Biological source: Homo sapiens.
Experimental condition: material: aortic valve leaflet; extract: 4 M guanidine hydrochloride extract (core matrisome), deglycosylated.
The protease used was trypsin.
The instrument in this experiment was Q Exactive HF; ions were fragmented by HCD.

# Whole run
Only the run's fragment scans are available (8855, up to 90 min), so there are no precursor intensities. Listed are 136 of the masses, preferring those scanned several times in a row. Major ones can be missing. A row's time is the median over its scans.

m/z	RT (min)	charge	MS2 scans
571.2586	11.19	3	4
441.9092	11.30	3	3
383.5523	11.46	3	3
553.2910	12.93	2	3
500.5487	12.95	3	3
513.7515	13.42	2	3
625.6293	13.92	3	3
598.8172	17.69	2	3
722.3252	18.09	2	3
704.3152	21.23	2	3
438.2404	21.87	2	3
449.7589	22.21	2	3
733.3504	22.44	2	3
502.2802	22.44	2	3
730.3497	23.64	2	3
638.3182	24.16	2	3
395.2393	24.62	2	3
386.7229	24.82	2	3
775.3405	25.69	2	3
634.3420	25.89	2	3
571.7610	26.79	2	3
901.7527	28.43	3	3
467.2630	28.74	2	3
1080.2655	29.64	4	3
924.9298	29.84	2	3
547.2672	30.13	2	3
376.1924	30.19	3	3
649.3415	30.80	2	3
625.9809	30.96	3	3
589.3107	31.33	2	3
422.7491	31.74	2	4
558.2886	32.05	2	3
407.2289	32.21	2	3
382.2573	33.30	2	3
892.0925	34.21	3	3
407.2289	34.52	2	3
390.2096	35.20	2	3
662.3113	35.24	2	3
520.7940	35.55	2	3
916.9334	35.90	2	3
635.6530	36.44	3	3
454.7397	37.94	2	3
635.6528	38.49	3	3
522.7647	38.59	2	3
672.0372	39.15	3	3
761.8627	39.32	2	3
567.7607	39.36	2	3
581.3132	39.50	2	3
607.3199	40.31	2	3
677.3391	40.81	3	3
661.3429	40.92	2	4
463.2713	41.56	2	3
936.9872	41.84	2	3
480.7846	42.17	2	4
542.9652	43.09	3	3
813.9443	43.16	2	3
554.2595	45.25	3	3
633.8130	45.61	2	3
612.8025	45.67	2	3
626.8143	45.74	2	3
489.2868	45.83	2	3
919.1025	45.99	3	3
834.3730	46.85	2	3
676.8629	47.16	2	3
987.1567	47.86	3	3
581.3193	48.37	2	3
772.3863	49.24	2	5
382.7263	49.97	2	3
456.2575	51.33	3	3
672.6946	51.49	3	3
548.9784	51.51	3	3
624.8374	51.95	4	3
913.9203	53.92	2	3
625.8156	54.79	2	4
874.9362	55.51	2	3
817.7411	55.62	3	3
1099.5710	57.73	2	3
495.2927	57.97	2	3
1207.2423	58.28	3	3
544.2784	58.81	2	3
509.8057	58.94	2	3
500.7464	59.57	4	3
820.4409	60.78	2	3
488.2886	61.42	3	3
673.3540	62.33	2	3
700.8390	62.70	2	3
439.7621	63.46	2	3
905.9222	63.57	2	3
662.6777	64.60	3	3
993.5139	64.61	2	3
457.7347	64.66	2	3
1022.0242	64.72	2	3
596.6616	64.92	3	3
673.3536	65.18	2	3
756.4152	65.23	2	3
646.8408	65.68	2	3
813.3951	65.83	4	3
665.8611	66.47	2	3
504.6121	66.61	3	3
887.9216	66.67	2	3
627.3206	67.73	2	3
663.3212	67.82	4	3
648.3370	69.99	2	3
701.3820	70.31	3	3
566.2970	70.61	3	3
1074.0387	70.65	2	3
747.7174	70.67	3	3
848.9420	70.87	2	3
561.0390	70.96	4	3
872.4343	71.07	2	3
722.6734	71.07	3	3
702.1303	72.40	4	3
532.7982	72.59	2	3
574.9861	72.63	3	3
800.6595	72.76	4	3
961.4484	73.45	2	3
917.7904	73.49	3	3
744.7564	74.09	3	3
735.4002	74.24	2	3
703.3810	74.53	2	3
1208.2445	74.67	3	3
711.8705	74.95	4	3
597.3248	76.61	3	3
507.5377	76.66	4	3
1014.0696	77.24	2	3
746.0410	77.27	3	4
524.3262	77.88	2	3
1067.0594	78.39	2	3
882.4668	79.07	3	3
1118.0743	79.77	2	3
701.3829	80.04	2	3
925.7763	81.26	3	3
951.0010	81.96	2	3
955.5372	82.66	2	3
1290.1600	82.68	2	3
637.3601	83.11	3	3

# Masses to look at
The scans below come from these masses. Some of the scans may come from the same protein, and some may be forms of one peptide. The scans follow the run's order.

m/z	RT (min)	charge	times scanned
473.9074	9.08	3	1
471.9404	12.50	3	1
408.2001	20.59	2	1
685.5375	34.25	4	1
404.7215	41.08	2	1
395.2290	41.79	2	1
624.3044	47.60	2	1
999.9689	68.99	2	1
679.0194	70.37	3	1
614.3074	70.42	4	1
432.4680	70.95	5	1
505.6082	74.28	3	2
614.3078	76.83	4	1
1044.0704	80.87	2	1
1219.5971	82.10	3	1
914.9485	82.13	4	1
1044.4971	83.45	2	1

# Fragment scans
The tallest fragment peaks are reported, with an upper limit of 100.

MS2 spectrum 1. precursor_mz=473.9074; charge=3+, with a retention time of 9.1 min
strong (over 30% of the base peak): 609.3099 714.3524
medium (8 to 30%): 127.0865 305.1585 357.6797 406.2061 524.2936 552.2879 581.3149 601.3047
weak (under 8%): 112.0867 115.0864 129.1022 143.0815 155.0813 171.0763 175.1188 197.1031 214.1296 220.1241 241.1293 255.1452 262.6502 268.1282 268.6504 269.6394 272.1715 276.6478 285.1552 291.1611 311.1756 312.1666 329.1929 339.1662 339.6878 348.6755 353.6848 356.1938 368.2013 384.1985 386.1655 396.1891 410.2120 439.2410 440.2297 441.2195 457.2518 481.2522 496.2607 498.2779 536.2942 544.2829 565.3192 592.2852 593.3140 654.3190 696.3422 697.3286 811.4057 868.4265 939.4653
Putative IDs: {"(+42.01)-QPASAKWYDRR": 0.70, "other": 0.30}
From: Prostaglandin E synthase 3 (PTGES3, Q15185), if the peptide is right
Labelled peaks: y1 = 175.1188, y4 = 609.3099, y4++ = 305.1585, b1 = 171.0763, b2 = 268.1282, b3 = 339.1662, b7 = 811.4057, b7++ = 406.2061, y4-NH3 = 592.2852, a1 = 143.0815, imm. R-NH3 = 112.0867

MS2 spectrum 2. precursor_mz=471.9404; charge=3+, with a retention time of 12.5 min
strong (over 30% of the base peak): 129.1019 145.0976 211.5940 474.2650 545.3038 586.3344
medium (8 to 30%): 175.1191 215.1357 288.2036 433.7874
Putative IDs: {"KLQELAEKGELR": 0.90}
From: Trafficking kinesin-binding protein 1 (TRAK1, Q9UPV9)
Labelled peaks: y1 = 175.1191, y2 = 288.2036, y4 = 474.2650

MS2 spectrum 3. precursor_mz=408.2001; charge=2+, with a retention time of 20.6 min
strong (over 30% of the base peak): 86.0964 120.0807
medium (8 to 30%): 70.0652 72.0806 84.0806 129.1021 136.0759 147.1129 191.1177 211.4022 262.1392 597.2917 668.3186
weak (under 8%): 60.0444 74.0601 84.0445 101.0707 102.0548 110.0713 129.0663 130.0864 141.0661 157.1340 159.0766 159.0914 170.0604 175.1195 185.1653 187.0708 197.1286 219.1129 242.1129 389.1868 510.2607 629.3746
Putative IDs: {"FASTFDK": 0.99}
From: Protein Z-dependent protease inhibitor (SERPINA10, Q9UK55)
Labelled peaks: y1 = 147.1129, y2 = 262.1392, y4 = 510.2607, y5 = 597.2917, y6 = 668.3186, b2 = 219.1129, y1-H2O = 129.1021, y1-NH3 = 130.0864, b4-H2O = 389.1868, a2 = 191.1177, int(AS-H2O) = 141.0661, int(AS) = 159.0766, imm. S = 60.0444, imm. T = 74.0601, imm. K-NH3 = 84.0806, imm. F = 120.0807

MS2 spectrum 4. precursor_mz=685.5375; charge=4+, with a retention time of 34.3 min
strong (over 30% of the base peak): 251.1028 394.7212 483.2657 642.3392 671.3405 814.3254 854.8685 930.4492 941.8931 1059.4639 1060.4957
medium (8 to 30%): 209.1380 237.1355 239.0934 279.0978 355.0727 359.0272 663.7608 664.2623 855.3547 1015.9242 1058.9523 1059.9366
Putative IDs: {"AIDYC(+57.02)SFGN(+0.98)HSC(+57.02)QHEC(+57.02)VSTPGGPR as its M+2 isotope": 0.35, "AIDYC(+57.02)SFGNHSC(+57.02)QHEC(+57.02)VSTPGGPR as its M+3 isotope": 0.15, "AIDYC(+57.02)SFGNHSC(+57.02)Q(+0.98)HEC(+57.02)VSTPGGPR as its M+2 isotope": 0.10, "other": 0.40}
From: Matrilin-4 (MATN4, O95460), if the peptide is right
Labelled peaks under the best match: y5 = 483.2657, y7 = 671.3405, y9 = 930.4492, y15++ = 854.8685

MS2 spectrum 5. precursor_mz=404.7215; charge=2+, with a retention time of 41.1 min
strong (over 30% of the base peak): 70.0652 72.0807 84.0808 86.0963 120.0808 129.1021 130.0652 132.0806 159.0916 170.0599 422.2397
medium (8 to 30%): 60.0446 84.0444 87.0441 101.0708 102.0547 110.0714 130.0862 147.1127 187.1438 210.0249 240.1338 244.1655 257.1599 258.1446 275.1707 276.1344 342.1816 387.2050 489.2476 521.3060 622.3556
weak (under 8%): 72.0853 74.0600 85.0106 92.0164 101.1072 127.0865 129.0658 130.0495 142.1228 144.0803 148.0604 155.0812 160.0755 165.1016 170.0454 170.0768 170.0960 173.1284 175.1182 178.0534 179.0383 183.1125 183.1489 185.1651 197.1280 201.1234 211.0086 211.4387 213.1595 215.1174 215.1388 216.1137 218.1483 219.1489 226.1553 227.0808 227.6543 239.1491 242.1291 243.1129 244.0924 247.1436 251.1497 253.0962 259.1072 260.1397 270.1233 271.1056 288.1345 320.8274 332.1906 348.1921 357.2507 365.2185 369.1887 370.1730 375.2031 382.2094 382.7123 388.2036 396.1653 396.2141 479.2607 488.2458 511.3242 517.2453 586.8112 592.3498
Putative IDs: {"LLC(+57.02)GFAK": 0.95}
From: Vacuolar protein sorting-associated protein 8 homolog (VPS8, Q8N3P4)
Labelled peaks: y1 = 147.1127, y2 = 218.1483, y3 = 365.2185, y4 = 422.2397, b3 = 387.2050, y1-H2O = 129.1021, y1-NH3 = 130.0862, y2-NH3 = 201.1234, y3-NH3 = 348.1921, p-NH3++ = 396.2141, imm. K-NH3 = 84.0808, imm. L/I = 86.0963, imm. K = 101.1072, imm. F = 120.0808

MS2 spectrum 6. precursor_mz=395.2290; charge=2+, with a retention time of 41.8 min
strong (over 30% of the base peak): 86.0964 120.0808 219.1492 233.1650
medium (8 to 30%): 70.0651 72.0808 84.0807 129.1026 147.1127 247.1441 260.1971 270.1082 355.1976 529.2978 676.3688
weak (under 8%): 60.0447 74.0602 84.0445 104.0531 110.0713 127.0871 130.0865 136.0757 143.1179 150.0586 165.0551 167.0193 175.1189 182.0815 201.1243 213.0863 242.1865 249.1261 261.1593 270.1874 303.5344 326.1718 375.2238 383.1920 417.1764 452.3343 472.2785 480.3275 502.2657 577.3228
Putative IDs: {"LFGPDLK": 0.99}
From: Alpha-2-antiplasmin (SERPINF2, P08697)
Labelled peaks: y1 = 147.1127, y2 = 260.1971, y3 = 375.2238, y4 = 472.2785, y5 = 529.2978, y6 = 676.3688, b2 = 261.1593, y1-H2O = 129.1026, y1-NH3 = 130.0865, y2-H2O = 242.1865, a2 = 233.1650, int(PD) = 213.0863, int(GPD) = 270.1082, int(PDL) = 326.1718, int(GPDL) = 383.1920, int(FGPD) = 417.1764, imm. P = 70.0651, imm. K-NH3 = 84.0807, imm. L/I = 86.0964, imm. F = 120.0808

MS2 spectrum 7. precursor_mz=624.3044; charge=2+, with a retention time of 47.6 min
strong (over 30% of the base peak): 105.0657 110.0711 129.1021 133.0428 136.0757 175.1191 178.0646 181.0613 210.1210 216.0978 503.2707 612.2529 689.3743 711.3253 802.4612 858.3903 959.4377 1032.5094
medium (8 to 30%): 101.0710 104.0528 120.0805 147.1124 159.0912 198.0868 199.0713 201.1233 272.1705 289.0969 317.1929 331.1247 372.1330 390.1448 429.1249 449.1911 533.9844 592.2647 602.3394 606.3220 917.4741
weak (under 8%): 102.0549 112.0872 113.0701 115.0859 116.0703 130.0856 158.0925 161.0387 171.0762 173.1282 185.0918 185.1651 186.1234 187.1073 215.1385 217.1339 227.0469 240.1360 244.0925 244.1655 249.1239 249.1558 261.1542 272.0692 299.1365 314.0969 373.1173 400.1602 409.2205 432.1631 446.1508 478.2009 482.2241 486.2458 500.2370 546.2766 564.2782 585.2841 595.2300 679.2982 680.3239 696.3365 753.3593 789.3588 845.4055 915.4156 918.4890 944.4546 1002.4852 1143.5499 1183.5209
Putative IDs: {"SQDDISVWAAR": 0.99}
From: Matrilin-4 (MATN4, O95460)
Labelled peaks: y1 = 175.1191, y3 = 317.1929, y4 = 503.2707, y5 = 602.3394, y6 = 689.3743, y7 = 802.4612, y8 = 917.4741, y9 = 1032.5094, b2 = 216.0978, b3 = 331.1247, b4 = 446.1508, y1-NH3 = 158.0925, y4-NH3 = 486.2458, y10-NH3 = 1143.5499, b2-H2O = 198.0868, b2-NH3 = 199.0713, b3-NH3 = 314.0969, b4-NH3 = 429.1249, imm. Q = 101.0710, imm. R-NH3 = 112.0872, imm. W = 159.0912

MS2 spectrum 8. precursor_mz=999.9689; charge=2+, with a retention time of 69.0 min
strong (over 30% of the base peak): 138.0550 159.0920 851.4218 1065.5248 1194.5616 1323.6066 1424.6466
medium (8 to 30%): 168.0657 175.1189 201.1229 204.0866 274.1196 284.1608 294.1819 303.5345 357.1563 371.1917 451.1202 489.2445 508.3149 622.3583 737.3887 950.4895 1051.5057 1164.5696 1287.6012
Putative IDs: {"LSTSWTEEDVNDNTLFK": 0.99}
From: Follistatin (FST, P19883)
Labelled peaks: y2 = 294.1819, y4 = 508.3149, y5 = 622.3583, y6 = 737.3887, y7 = 851.4218, y8 = 950.4895, y9 = 1065.5248, y10 = 1194.5616, y11 = 1323.6066, y12 = 1424.6466, b2 = 201.1229, b3-H2O = 284.1608, b4-H2O = 371.1917, int(SW) = 274.1196, imm. W = 159.0920

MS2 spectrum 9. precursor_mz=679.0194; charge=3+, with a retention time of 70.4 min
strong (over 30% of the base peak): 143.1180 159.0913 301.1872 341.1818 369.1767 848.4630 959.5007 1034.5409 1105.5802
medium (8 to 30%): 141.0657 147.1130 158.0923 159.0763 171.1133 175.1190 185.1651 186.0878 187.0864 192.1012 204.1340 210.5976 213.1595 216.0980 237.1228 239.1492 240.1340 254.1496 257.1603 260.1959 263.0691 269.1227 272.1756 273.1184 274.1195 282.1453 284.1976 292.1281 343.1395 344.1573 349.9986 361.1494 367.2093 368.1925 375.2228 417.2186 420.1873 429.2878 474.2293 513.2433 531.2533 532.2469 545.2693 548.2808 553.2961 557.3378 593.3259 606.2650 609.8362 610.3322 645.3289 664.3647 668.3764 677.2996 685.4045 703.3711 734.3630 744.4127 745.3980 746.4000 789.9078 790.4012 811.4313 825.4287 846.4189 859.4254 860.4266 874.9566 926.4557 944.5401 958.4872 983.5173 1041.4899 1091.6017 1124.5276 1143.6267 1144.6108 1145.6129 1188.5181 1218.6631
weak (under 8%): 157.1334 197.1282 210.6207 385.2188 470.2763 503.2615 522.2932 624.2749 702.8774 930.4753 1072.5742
Putative IDs: {"ASQGISSWLAWYQQKPGK": 0.99}
From: Immunoglobulin kappa variable 1D-12 (IGKV1D-12, P01611) (or a close relative)
Labelled peaks: y1 = 147.1130, y2 = 204.1340, y3 = 301.1872, y4 = 429.2878, y5 = 557.3378, y6 = 685.4045, y7 = 848.4630, y8 = 1034.5409, y9 = 1105.5802, y9++ = 553.2961, y10 = 1218.6631, y10++ = 609.8362, y11++ = 702.8774, y12++ = 746.4000, y13++ = 789.9078, y15++ = 874.9566, b2 = 159.0763, b4 = 344.1573, b9 = 930.4753, y6-NH3 = 668.3764, b2-H2O = 141.0657, b3-H2O = 269.1227, b15-NH3++ = 859.4254, int(SQG) = 273.1184, int(SSW-H2O) = 343.1395, int(SSW) = 361.1494, int(QQK) = 385.2188, int(YQQ) = 420.1873, int(YQQK) = 548.2808, int(WYQQ) = 606.2650, imm. W = 159.0913, y10++ M+1 = 610.3322
Further peaks fit a co-eluting peptide: AVM(+15.99)DDFAAFVEK/2 at m/z 679.82, with b2 = 171.1133, y3 = 375.2228, y4 = 522.2932, y5 = 593.3259, y6 = 664.3647, y7 = 811.4313, y9 = 1041.4899, y10 = 1188.5181

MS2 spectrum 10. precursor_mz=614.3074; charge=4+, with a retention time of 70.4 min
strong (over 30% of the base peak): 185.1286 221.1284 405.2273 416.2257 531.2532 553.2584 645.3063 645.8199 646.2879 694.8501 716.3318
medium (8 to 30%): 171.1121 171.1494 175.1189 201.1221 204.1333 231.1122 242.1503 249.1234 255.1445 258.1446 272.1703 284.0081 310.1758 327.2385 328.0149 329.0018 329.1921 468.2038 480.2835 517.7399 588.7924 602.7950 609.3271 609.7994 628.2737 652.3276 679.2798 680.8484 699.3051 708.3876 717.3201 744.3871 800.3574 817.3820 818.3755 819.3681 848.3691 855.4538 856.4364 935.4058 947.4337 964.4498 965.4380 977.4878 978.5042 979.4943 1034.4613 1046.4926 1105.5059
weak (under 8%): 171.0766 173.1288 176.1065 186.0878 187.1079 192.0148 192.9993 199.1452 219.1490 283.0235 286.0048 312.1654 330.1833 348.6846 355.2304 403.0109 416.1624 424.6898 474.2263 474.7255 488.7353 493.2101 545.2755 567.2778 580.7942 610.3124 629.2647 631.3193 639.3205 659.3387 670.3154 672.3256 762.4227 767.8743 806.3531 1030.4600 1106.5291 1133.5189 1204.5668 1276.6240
Putative IDs: {"(+42.01)-ESFHTRFSAWTPFSNKSLNR": 0.85, "other": 0.15}
From: Epithelial cell-transforming sequence 2 oncogene-like (ECT2L, Q008S8)
Labelled peaks: y1 = 175.1189, b6 = 800.3574, b7 = 947.4337, b7++ = 474.2263, b8 = 1034.4613, b8++ = 517.7399, b9 = 1105.5059, b9++ = 553.2584, b10++ = 646.2879, p-H2O++++ = 609.7994, b7++ M+1 = 474.7255

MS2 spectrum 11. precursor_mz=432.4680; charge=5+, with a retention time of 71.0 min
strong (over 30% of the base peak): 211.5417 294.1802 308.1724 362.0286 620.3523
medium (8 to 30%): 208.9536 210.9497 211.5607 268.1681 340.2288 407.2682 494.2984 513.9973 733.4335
Putative IDs: {"GLHLQALKPTKPGLLPSLFK": 0.90}
From: Protein Z-dependent protease inhibitor (SERPINA10, Q9UK55)
Labelled peaks: y2 = 294.1802, y3 = 407.2682, y4 = 494.2984, b3 = 308.1724, b6 = 620.3523, b7 = 733.4335, int(PGL) = 268.1681

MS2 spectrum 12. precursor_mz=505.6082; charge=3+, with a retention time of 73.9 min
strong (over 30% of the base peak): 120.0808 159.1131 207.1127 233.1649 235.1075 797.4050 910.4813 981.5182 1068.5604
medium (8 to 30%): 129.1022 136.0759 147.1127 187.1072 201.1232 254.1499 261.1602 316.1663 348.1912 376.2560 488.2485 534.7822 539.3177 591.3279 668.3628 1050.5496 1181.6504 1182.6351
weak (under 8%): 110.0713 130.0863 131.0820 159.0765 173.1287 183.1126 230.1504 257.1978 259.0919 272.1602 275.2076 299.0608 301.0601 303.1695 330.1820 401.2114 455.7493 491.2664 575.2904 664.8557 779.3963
Putative IDs: {"VSFLSALEEYTKK": 0.99}
From: Apolipoprotein A-I (APOA1, P02647)
Labelled peaks: y1 = 147.1127, y2 = 275.2076, y3 = 376.2560, y4 = 539.3177, y5 = 668.3628, y6 = 797.4050, y7 = 910.4813, y7++ = 455.7493, y8 = 981.5182, y8++ = 491.2664, y9 = 1068.5604, y9++ = 534.7822, y10 = 1181.6504, y10++ = 591.3279, y11++ = 664.8557, b2 = 187.1072, y1-H2O = 129.1022, y1-NH3 = 130.0863, y2-H2O = 257.1978, y4-H2O++ = 261.1602, y6-H2O = 779.3963, y9-H2O = 1050.5496, b3-H2O = 316.1663, a2 = 159.1131, int(SA-CO) = 131.0820, int(SA) = 159.0765, int(LS-CO) = 173.1287, int(LS-H2O) = 183.1126, int(LS) = 201.1232, int(SF-CO) = 207.1127, int(TK) = 230.1504, int(SF) = 235.1075, int(LSA-H2O) = 254.1499, int(EE) = 259.0919, int(LSA) = 272.1602, int(SFL-H2O) = 330.1820, int(SFL) = 348.1912, imm. F = 120.0808, imm. Y = 136.0759

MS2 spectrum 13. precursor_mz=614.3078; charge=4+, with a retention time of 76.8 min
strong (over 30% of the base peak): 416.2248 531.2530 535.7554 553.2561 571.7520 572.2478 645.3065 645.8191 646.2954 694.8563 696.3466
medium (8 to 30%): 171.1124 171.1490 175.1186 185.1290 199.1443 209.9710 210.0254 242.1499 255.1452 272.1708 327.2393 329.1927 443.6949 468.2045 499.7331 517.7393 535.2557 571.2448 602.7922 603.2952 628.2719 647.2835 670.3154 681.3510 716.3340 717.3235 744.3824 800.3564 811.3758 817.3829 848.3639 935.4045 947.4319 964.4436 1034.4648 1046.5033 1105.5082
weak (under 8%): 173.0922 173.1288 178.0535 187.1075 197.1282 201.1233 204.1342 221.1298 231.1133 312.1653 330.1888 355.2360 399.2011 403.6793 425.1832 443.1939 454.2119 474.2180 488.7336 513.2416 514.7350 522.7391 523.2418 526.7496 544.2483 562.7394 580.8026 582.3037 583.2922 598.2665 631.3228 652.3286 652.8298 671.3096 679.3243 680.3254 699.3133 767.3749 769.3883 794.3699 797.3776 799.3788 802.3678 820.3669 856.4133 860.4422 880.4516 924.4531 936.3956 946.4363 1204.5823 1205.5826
Same precursor as scan 10, but 6 min later. The peaks in common include scan 10's b7, b7++, b8, b8++, b9, b9++, b10++ and y1.
Putative IDs: {"(+42.01)-ESFHTRFSAWTPFSNKSLNR": 0.90}
From: Epithelial cell-transforming sequence 2 oncogene-like (ECT2L, Q008S8)
Labelled peaks: y1 = 175.1186, y10++ = 582.3037, b6 = 800.3564, b7 = 947.4319, b7++ = 474.2180, b8 = 1034.4648, b8++ = 517.7393, b9 = 1105.5082, b9++ = 553.2561, b10++ = 646.2954, b9-H2O++ = 544.2483
Further peaks fit a co-eluting peptide: ALGISPFHEHAEVVFTANDSGPR/4 at m/z 613.56, with b2 = 185.1290, b3 = 242.1499, y2 = 272.1708, y3 = 329.1927, b4 = 355.2360, y4 = 416.2248, y5 = 531.2530, y7 = 716.3340, y8 = 817.3829, y9 = 964.4436

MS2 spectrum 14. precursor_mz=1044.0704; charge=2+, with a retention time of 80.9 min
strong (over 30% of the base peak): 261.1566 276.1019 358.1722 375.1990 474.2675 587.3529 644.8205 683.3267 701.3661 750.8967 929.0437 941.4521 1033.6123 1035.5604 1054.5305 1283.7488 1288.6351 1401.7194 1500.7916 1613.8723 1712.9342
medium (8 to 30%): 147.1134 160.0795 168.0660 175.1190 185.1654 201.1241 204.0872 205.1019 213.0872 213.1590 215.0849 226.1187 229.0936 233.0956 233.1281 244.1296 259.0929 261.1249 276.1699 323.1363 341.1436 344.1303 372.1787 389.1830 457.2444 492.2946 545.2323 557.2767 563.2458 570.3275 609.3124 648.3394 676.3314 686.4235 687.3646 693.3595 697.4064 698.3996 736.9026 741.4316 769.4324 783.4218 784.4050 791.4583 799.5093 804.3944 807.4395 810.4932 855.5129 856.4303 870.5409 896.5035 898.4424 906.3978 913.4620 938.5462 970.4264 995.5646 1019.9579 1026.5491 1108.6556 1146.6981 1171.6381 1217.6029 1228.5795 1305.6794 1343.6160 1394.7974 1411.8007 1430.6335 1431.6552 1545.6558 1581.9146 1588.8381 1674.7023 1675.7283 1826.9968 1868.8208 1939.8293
Putative IDs: {"DDFKGLQHLYALVLVNNK": 0.99}
From: Biglycan (BGN, P21810)
Labelled peaks: y1 = 147.1134, y2 = 261.1566, y3 = 375.1990, y4 = 474.2675, y5 = 587.3529, y6 = 686.4235, y7 = 799.5093, y8 = 870.5409, y9 = 1033.6123, y10 = 1146.6981, y11 = 1283.7488, y12 = 1411.8007, y14 = 1581.9146, y14++ = 791.4583, y15++ = 855.5129, y16++ = 929.0437, b5 = 563.2458, b6 = 676.3314, b7 = 804.3944, b8 = 941.4521, b9 = 1054.5305, b10 = 1217.6029, b10++ = 609.3124, b11 = 1288.6351, b11++ = 644.8205, b12 = 1401.7194, b12++ = 701.3661, b13 = 1500.7916, b13++ = 750.8967, b14 = 1613.8723, b14++ = 807.4395, b15 = 1712.9342, b16 = 1826.9968, y2-NH3 = 244.1296, y3-NH3 = 358.1722, y4-NH3 = 457.2444, y5-NH3 = 570.3275, y12-NH3 = 1394.7974, b5-H2O = 545.2323, a6 = 648.3394, p-NH3++ = 1035.5604, int(LV-CO) = 185.1654, int(LV) = 213.1590, int(NN) = 229.0936, int(FK) = 276.1699, int(LQHL) = 492.2946

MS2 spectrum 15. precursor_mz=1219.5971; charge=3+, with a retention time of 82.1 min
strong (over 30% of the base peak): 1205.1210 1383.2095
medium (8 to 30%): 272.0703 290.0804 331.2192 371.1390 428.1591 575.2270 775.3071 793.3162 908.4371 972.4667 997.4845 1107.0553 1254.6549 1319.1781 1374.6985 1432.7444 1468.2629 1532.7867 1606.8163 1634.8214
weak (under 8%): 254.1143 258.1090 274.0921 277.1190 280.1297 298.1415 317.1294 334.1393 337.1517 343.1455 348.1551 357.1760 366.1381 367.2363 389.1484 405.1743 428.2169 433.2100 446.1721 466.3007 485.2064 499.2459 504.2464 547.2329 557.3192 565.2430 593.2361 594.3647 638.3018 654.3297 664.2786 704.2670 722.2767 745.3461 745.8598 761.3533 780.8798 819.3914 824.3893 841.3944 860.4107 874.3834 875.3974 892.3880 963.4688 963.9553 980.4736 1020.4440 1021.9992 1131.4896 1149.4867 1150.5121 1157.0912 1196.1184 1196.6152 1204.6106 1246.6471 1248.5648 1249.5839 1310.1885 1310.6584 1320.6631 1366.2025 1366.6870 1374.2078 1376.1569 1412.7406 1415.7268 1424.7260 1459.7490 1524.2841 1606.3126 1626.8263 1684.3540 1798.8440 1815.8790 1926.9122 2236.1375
Putative IDs: {"EC(+57.02)VGFEAVQEVPVGLVQPASATLYDYYNPERR": 0.99}
From: Complement C4-B (C4B, P0C0L5) (or a close relative)
Labelled peaks: y2 = 331.2192, y4 = 557.3192, y7 = 997.4845, y7++ = 499.2459, y9++ = 638.3018, y11++ = 745.3461, y12++ = 780.8798, y13++ = 824.3893, y15 = 1815.8790, y15++ = 908.4371, y16++ = 972.4667, y17++ = 1021.9992, y19++ = 1107.0553, y21++ = 1205.1210, y22++ = 1254.6549, y23++ = 1319.1781, y24++ = 1383.2095, y25++ = 1432.7444, y26++ = 1468.2629, y27++ = 1532.7867, y28++ = 1606.3126, y29++ = 1634.8214, y30++ = 1684.3540, b2 = 290.0804, b3 = 389.1484, b4 = 446.1721, b5 = 593.2361, b6 = 722.2767, b7 = 793.3162, b8 = 892.3880, b9 = 1020.4440, b10 = 1149.4867, b11 = 1248.5648, y5-NH3 = 654.3297, y7-NH3 = 980.4736, y15-NH3 = 1798.8440, y16-NH3 = 1926.9122, y16-H2O++ = 963.4688, y16-NH3++ = 963.9553, y21-H2O++ = 1196.1184, y21-NH3++ = 1196.6152, y23-H2O++ = 1310.1885, y23-NH3++ = 1310.6584, y24-H2O++ = 1374.2078, y24-NH3++ = 1374.6985, y26-NH3++ = 1459.7490, y27-NH3++ = 1524.2841, b2-H2O = 272.0703, b3-H2O = 371.1390, b4-H2O = 428.1591, b5-H2O = 575.2270, b6-H2O = 704.2670, b7-H2O = 775.3071, b8-H2O = 874.3834, b10-H2O = 1131.4896, a5 = 565.2430, int(QE) = 258.1090, int(FE) = 277.1190, int(C(+57.02)VG) = 317.1294, int(GFE) = 334.1393, int(FEA) = 348.1551, int(VQE) = 357.1760, int(PVGL) = 367.2363, int(GFEA) = 405.1743, int(EAVQ) = 428.2169, int(VGFE) = 433.2100, int(PVGLV) = 466.3007, int(PVGLVQ) = 594.3647, y28++ M+1 = 1606.8163

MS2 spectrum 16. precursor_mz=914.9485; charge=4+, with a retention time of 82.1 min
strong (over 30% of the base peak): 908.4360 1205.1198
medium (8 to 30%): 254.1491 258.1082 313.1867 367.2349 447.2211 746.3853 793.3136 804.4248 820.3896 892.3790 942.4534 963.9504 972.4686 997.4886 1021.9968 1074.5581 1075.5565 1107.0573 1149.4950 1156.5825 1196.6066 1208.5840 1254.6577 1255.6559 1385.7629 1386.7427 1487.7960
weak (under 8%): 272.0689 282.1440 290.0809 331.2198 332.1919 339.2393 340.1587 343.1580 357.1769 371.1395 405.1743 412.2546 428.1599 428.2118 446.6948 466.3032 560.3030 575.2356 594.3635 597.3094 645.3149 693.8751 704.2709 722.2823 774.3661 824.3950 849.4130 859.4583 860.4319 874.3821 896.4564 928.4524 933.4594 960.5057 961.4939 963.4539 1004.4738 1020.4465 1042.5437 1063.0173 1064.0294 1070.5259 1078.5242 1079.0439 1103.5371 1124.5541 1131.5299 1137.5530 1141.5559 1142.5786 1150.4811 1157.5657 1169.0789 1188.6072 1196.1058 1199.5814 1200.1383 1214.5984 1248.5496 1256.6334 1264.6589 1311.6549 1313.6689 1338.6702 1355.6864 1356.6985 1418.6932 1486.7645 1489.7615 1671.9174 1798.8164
The same neutral mass as scan 15, in a different charge state and at about the same time. Recurring here: that scan's y7, y13++, y15++, y16++, y17++, y19++, y21++ and y22++.
Putative IDs: {"EC(+57.02)VGFEAVQEVPVGLVQPASATLYDYYNPERR": 0.99}
From: Complement C4-B (C4B, P0C0L5) (or a close relative)
Labelled peaks: y2 = 331.2198, y7 = 997.4886, y13++ = 824.3950, y15++ = 908.4360, y16++ = 972.4686, y17++ = 1021.9968, y18++ = 1078.5242, y19++ = 1107.0573, y20++ = 1156.5825, y21++ = 1205.1198, y22++ = 1254.6577, b2 = 290.0809, b6 = 722.2823, b7 = 793.3136, b8 = 892.3790, b9 = 1020.4465, b10 = 1149.4950, b11 = 1248.5496, y15-NH3 = 1798.8164, y16-H2O++ = 963.4539, y16-NH3++ = 963.9504, y21-H2O++ = 1196.1058, y21-NH3++ = 1196.6066, b2-H2O = 272.0689, b3-H2O = 371.1395, b4-H2O = 428.1599, b5-H2O = 575.2356, b6-H2O = 704.2709, b8-H2O = 874.3821, int(PVG) = 254.1491, int(QE) = 258.1082, int(VQE) = 357.1769, int(PVGL) = 367.2349, int(GFEA) = 405.1743, int(EAVQ) = 428.2118, int(FEAV) = 447.2211, int(PVGLV) = 466.3032, int(PVGLVQ) = 594.3635

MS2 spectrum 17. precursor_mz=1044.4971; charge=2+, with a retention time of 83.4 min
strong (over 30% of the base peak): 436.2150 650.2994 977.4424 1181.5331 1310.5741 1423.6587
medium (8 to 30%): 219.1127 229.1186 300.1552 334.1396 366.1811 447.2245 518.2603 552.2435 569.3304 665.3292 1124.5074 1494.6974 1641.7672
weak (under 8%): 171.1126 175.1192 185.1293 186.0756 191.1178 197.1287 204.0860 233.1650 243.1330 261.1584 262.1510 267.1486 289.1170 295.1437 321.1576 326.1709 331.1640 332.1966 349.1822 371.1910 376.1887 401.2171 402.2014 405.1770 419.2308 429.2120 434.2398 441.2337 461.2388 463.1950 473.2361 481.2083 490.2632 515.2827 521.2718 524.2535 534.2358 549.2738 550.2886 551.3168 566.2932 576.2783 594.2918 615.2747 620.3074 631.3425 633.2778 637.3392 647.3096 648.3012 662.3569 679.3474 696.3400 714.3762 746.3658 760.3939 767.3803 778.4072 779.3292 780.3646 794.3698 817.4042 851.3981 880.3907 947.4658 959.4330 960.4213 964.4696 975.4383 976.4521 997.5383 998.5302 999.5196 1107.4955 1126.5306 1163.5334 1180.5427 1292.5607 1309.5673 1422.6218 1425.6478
Putative IDs: {"LDAFFALEGFPTEPN(+0.98)SSSR as its M+2 isotope": 0.85, "other": 0.15}
From: Extracellular superoxide dismutase [Cu-Zn] (SOD3, P08294)
Labelled peaks: y1 = 175.1192, y2 = 262.1510, y3 = 349.1822, y4 = 436.2150, y6 = 648.3012, y9 = 975.4383, b2 = 229.1186, b3 = 300.1552, b4 = 447.2245, b5 = 594.2918, b6 = 665.3292, b7 = 778.4072, b9 = 964.4696, b4-H2O = 429.2120, b5-H2O = 576.2783, a4 = 419.2308, a5 = 566.2932

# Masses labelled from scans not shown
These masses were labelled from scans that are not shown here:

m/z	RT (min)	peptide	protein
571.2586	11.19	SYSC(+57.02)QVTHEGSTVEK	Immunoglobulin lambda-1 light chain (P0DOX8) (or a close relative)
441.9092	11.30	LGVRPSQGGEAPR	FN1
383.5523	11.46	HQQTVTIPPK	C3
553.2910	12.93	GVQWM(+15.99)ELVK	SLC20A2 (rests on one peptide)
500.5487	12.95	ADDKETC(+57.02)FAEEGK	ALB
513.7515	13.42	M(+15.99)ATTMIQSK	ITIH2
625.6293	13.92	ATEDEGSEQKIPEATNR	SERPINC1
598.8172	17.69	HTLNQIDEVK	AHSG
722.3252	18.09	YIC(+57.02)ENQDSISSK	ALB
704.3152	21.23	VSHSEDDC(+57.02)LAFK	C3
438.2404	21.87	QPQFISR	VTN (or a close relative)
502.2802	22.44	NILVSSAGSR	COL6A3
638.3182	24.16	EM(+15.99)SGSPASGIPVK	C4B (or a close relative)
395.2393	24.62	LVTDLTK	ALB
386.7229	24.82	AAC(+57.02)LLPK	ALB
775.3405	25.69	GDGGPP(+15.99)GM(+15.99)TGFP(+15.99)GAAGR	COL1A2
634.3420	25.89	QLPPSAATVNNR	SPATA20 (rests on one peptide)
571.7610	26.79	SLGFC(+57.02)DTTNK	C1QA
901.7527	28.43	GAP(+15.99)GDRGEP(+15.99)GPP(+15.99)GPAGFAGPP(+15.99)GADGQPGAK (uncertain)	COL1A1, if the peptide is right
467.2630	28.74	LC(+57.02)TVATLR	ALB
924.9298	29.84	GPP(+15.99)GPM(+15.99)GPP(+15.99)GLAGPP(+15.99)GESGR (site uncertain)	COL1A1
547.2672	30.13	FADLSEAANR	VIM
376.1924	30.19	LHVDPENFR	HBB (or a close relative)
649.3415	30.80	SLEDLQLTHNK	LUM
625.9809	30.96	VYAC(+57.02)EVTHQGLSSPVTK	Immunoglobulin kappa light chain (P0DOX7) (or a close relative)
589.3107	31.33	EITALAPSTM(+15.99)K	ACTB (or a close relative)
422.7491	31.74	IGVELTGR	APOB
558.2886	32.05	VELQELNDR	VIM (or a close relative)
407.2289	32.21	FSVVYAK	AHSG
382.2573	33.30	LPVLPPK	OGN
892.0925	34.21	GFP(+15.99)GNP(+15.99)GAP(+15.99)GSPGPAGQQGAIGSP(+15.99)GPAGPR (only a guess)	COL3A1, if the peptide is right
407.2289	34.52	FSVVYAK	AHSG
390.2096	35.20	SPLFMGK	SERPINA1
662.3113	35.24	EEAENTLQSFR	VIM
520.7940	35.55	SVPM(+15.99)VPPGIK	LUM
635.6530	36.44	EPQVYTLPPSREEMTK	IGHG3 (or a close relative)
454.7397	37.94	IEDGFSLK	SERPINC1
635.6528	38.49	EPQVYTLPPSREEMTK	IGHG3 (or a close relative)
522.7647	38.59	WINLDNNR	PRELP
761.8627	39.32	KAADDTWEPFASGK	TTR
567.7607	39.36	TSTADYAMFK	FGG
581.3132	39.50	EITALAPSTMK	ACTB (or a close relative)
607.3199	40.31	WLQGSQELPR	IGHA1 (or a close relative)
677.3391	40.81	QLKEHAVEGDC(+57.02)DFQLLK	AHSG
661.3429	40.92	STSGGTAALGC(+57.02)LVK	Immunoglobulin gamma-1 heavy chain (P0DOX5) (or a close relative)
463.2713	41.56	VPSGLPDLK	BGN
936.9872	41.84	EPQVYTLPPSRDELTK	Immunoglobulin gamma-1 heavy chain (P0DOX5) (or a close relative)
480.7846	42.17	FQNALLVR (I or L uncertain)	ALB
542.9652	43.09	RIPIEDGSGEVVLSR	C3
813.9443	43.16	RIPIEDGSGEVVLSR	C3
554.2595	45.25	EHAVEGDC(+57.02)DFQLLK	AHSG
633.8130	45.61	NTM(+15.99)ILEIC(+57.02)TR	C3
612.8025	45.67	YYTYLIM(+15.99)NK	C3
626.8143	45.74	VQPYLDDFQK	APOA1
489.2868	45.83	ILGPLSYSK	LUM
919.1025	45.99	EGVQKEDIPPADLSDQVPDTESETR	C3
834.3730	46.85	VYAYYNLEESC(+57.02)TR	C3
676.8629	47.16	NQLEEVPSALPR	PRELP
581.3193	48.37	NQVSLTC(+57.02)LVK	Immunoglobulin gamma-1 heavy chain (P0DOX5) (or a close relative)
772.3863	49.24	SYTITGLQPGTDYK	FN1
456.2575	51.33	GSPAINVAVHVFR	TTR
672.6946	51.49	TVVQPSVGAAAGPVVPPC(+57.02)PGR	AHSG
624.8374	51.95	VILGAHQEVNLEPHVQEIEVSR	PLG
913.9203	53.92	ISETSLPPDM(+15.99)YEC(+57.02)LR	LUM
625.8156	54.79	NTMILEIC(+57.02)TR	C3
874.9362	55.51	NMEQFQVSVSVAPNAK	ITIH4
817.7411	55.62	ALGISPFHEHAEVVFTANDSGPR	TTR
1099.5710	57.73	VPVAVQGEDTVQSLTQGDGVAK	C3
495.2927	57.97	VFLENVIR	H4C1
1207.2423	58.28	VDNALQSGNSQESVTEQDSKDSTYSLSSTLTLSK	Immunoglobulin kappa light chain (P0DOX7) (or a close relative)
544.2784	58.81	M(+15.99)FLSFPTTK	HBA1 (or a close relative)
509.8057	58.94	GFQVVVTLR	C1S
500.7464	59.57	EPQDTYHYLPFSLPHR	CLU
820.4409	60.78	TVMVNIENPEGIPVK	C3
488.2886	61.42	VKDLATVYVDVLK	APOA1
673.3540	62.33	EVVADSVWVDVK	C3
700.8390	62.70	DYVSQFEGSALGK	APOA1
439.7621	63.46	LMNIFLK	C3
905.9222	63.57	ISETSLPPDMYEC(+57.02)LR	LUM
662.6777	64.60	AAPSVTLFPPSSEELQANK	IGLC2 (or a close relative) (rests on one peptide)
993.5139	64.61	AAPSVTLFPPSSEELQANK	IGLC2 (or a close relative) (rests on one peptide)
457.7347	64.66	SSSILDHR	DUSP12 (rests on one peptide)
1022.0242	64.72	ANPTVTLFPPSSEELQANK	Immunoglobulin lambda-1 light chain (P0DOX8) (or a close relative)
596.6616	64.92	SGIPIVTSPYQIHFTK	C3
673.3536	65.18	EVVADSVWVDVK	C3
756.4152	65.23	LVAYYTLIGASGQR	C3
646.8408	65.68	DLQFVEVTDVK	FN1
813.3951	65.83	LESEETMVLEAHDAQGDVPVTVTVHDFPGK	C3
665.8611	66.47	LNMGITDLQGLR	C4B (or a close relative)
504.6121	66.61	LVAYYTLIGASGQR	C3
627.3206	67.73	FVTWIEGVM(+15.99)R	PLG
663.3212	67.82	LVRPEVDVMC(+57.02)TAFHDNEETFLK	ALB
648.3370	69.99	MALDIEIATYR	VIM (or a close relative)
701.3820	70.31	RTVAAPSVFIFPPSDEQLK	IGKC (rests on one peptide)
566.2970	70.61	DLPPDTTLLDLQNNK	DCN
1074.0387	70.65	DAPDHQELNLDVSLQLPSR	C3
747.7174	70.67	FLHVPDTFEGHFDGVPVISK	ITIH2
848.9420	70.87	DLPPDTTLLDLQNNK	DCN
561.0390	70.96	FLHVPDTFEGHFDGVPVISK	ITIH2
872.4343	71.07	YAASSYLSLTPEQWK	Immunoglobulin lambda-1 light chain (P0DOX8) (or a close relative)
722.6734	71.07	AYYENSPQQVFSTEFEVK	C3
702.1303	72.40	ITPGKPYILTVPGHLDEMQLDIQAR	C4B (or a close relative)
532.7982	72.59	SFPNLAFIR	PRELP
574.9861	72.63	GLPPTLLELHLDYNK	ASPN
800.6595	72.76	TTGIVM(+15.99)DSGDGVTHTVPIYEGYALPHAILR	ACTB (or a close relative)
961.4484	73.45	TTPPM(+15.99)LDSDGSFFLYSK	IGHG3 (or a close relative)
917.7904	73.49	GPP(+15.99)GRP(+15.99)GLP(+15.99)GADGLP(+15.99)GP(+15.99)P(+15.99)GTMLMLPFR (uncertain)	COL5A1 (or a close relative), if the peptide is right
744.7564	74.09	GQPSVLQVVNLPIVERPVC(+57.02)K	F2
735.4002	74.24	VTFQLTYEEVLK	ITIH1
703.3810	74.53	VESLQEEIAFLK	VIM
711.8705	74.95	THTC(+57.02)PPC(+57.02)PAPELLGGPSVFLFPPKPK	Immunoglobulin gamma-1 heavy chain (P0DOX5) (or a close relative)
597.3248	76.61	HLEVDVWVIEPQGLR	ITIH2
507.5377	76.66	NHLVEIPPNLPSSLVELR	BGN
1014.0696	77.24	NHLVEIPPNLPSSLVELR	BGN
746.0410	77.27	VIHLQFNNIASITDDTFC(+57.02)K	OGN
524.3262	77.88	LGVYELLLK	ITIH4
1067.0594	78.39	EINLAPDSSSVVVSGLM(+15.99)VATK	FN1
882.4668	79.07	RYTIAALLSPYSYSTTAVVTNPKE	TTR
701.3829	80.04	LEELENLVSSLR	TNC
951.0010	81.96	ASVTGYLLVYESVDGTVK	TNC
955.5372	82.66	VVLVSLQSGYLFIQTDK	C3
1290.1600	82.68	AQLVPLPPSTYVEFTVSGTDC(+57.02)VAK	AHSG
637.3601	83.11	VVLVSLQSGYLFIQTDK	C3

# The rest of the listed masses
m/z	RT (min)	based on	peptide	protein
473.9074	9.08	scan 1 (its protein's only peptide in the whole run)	(+42.01)-QPASAKWYDRR (uncertain)	PTGES3, if the peptide is right (rests on one peptide)
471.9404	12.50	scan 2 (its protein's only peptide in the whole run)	KLQELAEKGELR	TRAK1 (rests on one peptide)
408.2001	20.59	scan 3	FASTFDK	SERPINA10
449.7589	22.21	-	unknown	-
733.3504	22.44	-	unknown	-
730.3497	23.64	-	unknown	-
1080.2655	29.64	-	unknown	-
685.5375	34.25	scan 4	AIDYC(+57.02)SFGN(+0.98)HSC(+57.02)QHEC(+57.02)VSTPGGPR as its M+2 isotope (only a guess)	MATN4, if the peptide is right
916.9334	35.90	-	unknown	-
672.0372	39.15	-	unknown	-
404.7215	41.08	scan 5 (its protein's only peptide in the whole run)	LLC(+57.02)GFAK	VPS8 (rests on one peptide)
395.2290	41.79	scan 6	LFGPDLK	SERPINF2
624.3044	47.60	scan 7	SQDDISVWAAR	MATN4
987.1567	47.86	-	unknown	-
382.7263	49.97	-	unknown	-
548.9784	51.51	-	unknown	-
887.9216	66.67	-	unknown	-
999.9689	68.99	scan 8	LSTSWTEEDVNDNTLFK	FST
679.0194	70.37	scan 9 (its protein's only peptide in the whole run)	ASQGISSWLAWYQQKPGK	IGKV1D-12 (or a close relative) (rests on one peptide)
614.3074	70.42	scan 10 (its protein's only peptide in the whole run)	(+42.01)-ESFHTRFSAWTPFSNKSLNR	ECT2L (rests on one peptide)
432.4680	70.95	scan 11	GLHLQALKPTKPGLLPSLFK	SERPINA10
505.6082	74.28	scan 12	VSFLSALEEYTKK	APOA1
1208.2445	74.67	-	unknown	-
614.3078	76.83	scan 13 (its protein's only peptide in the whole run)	(+42.01)-ESFHTRFSAWTPFSNKSLNR	ECT2L (rests on one peptide)
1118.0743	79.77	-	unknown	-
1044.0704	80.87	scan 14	DDFKGLQHLYALVLVNNK	BGN
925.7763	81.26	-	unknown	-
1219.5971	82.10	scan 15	EC(+57.02)VGFEAVQEVPVGLVQPASATLYDYYNPERR	C4B (or a close relative)
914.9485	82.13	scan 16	EC(+57.02)VGFEAVQEVPVGLVQPASATLYDYYNPERR	C4B (or a close relative)
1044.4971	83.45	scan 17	LDAFFALEGFPTEPN(+0.98)SSSR as its M+2 isotope	SOD3

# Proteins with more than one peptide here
- Scans 3 and 11: 2 peptides of Protein Z-dependent protease inhibitor (SERPINA10, Q9UK55). These scans cover residues 127-146 and 275-281 of its 444 residues.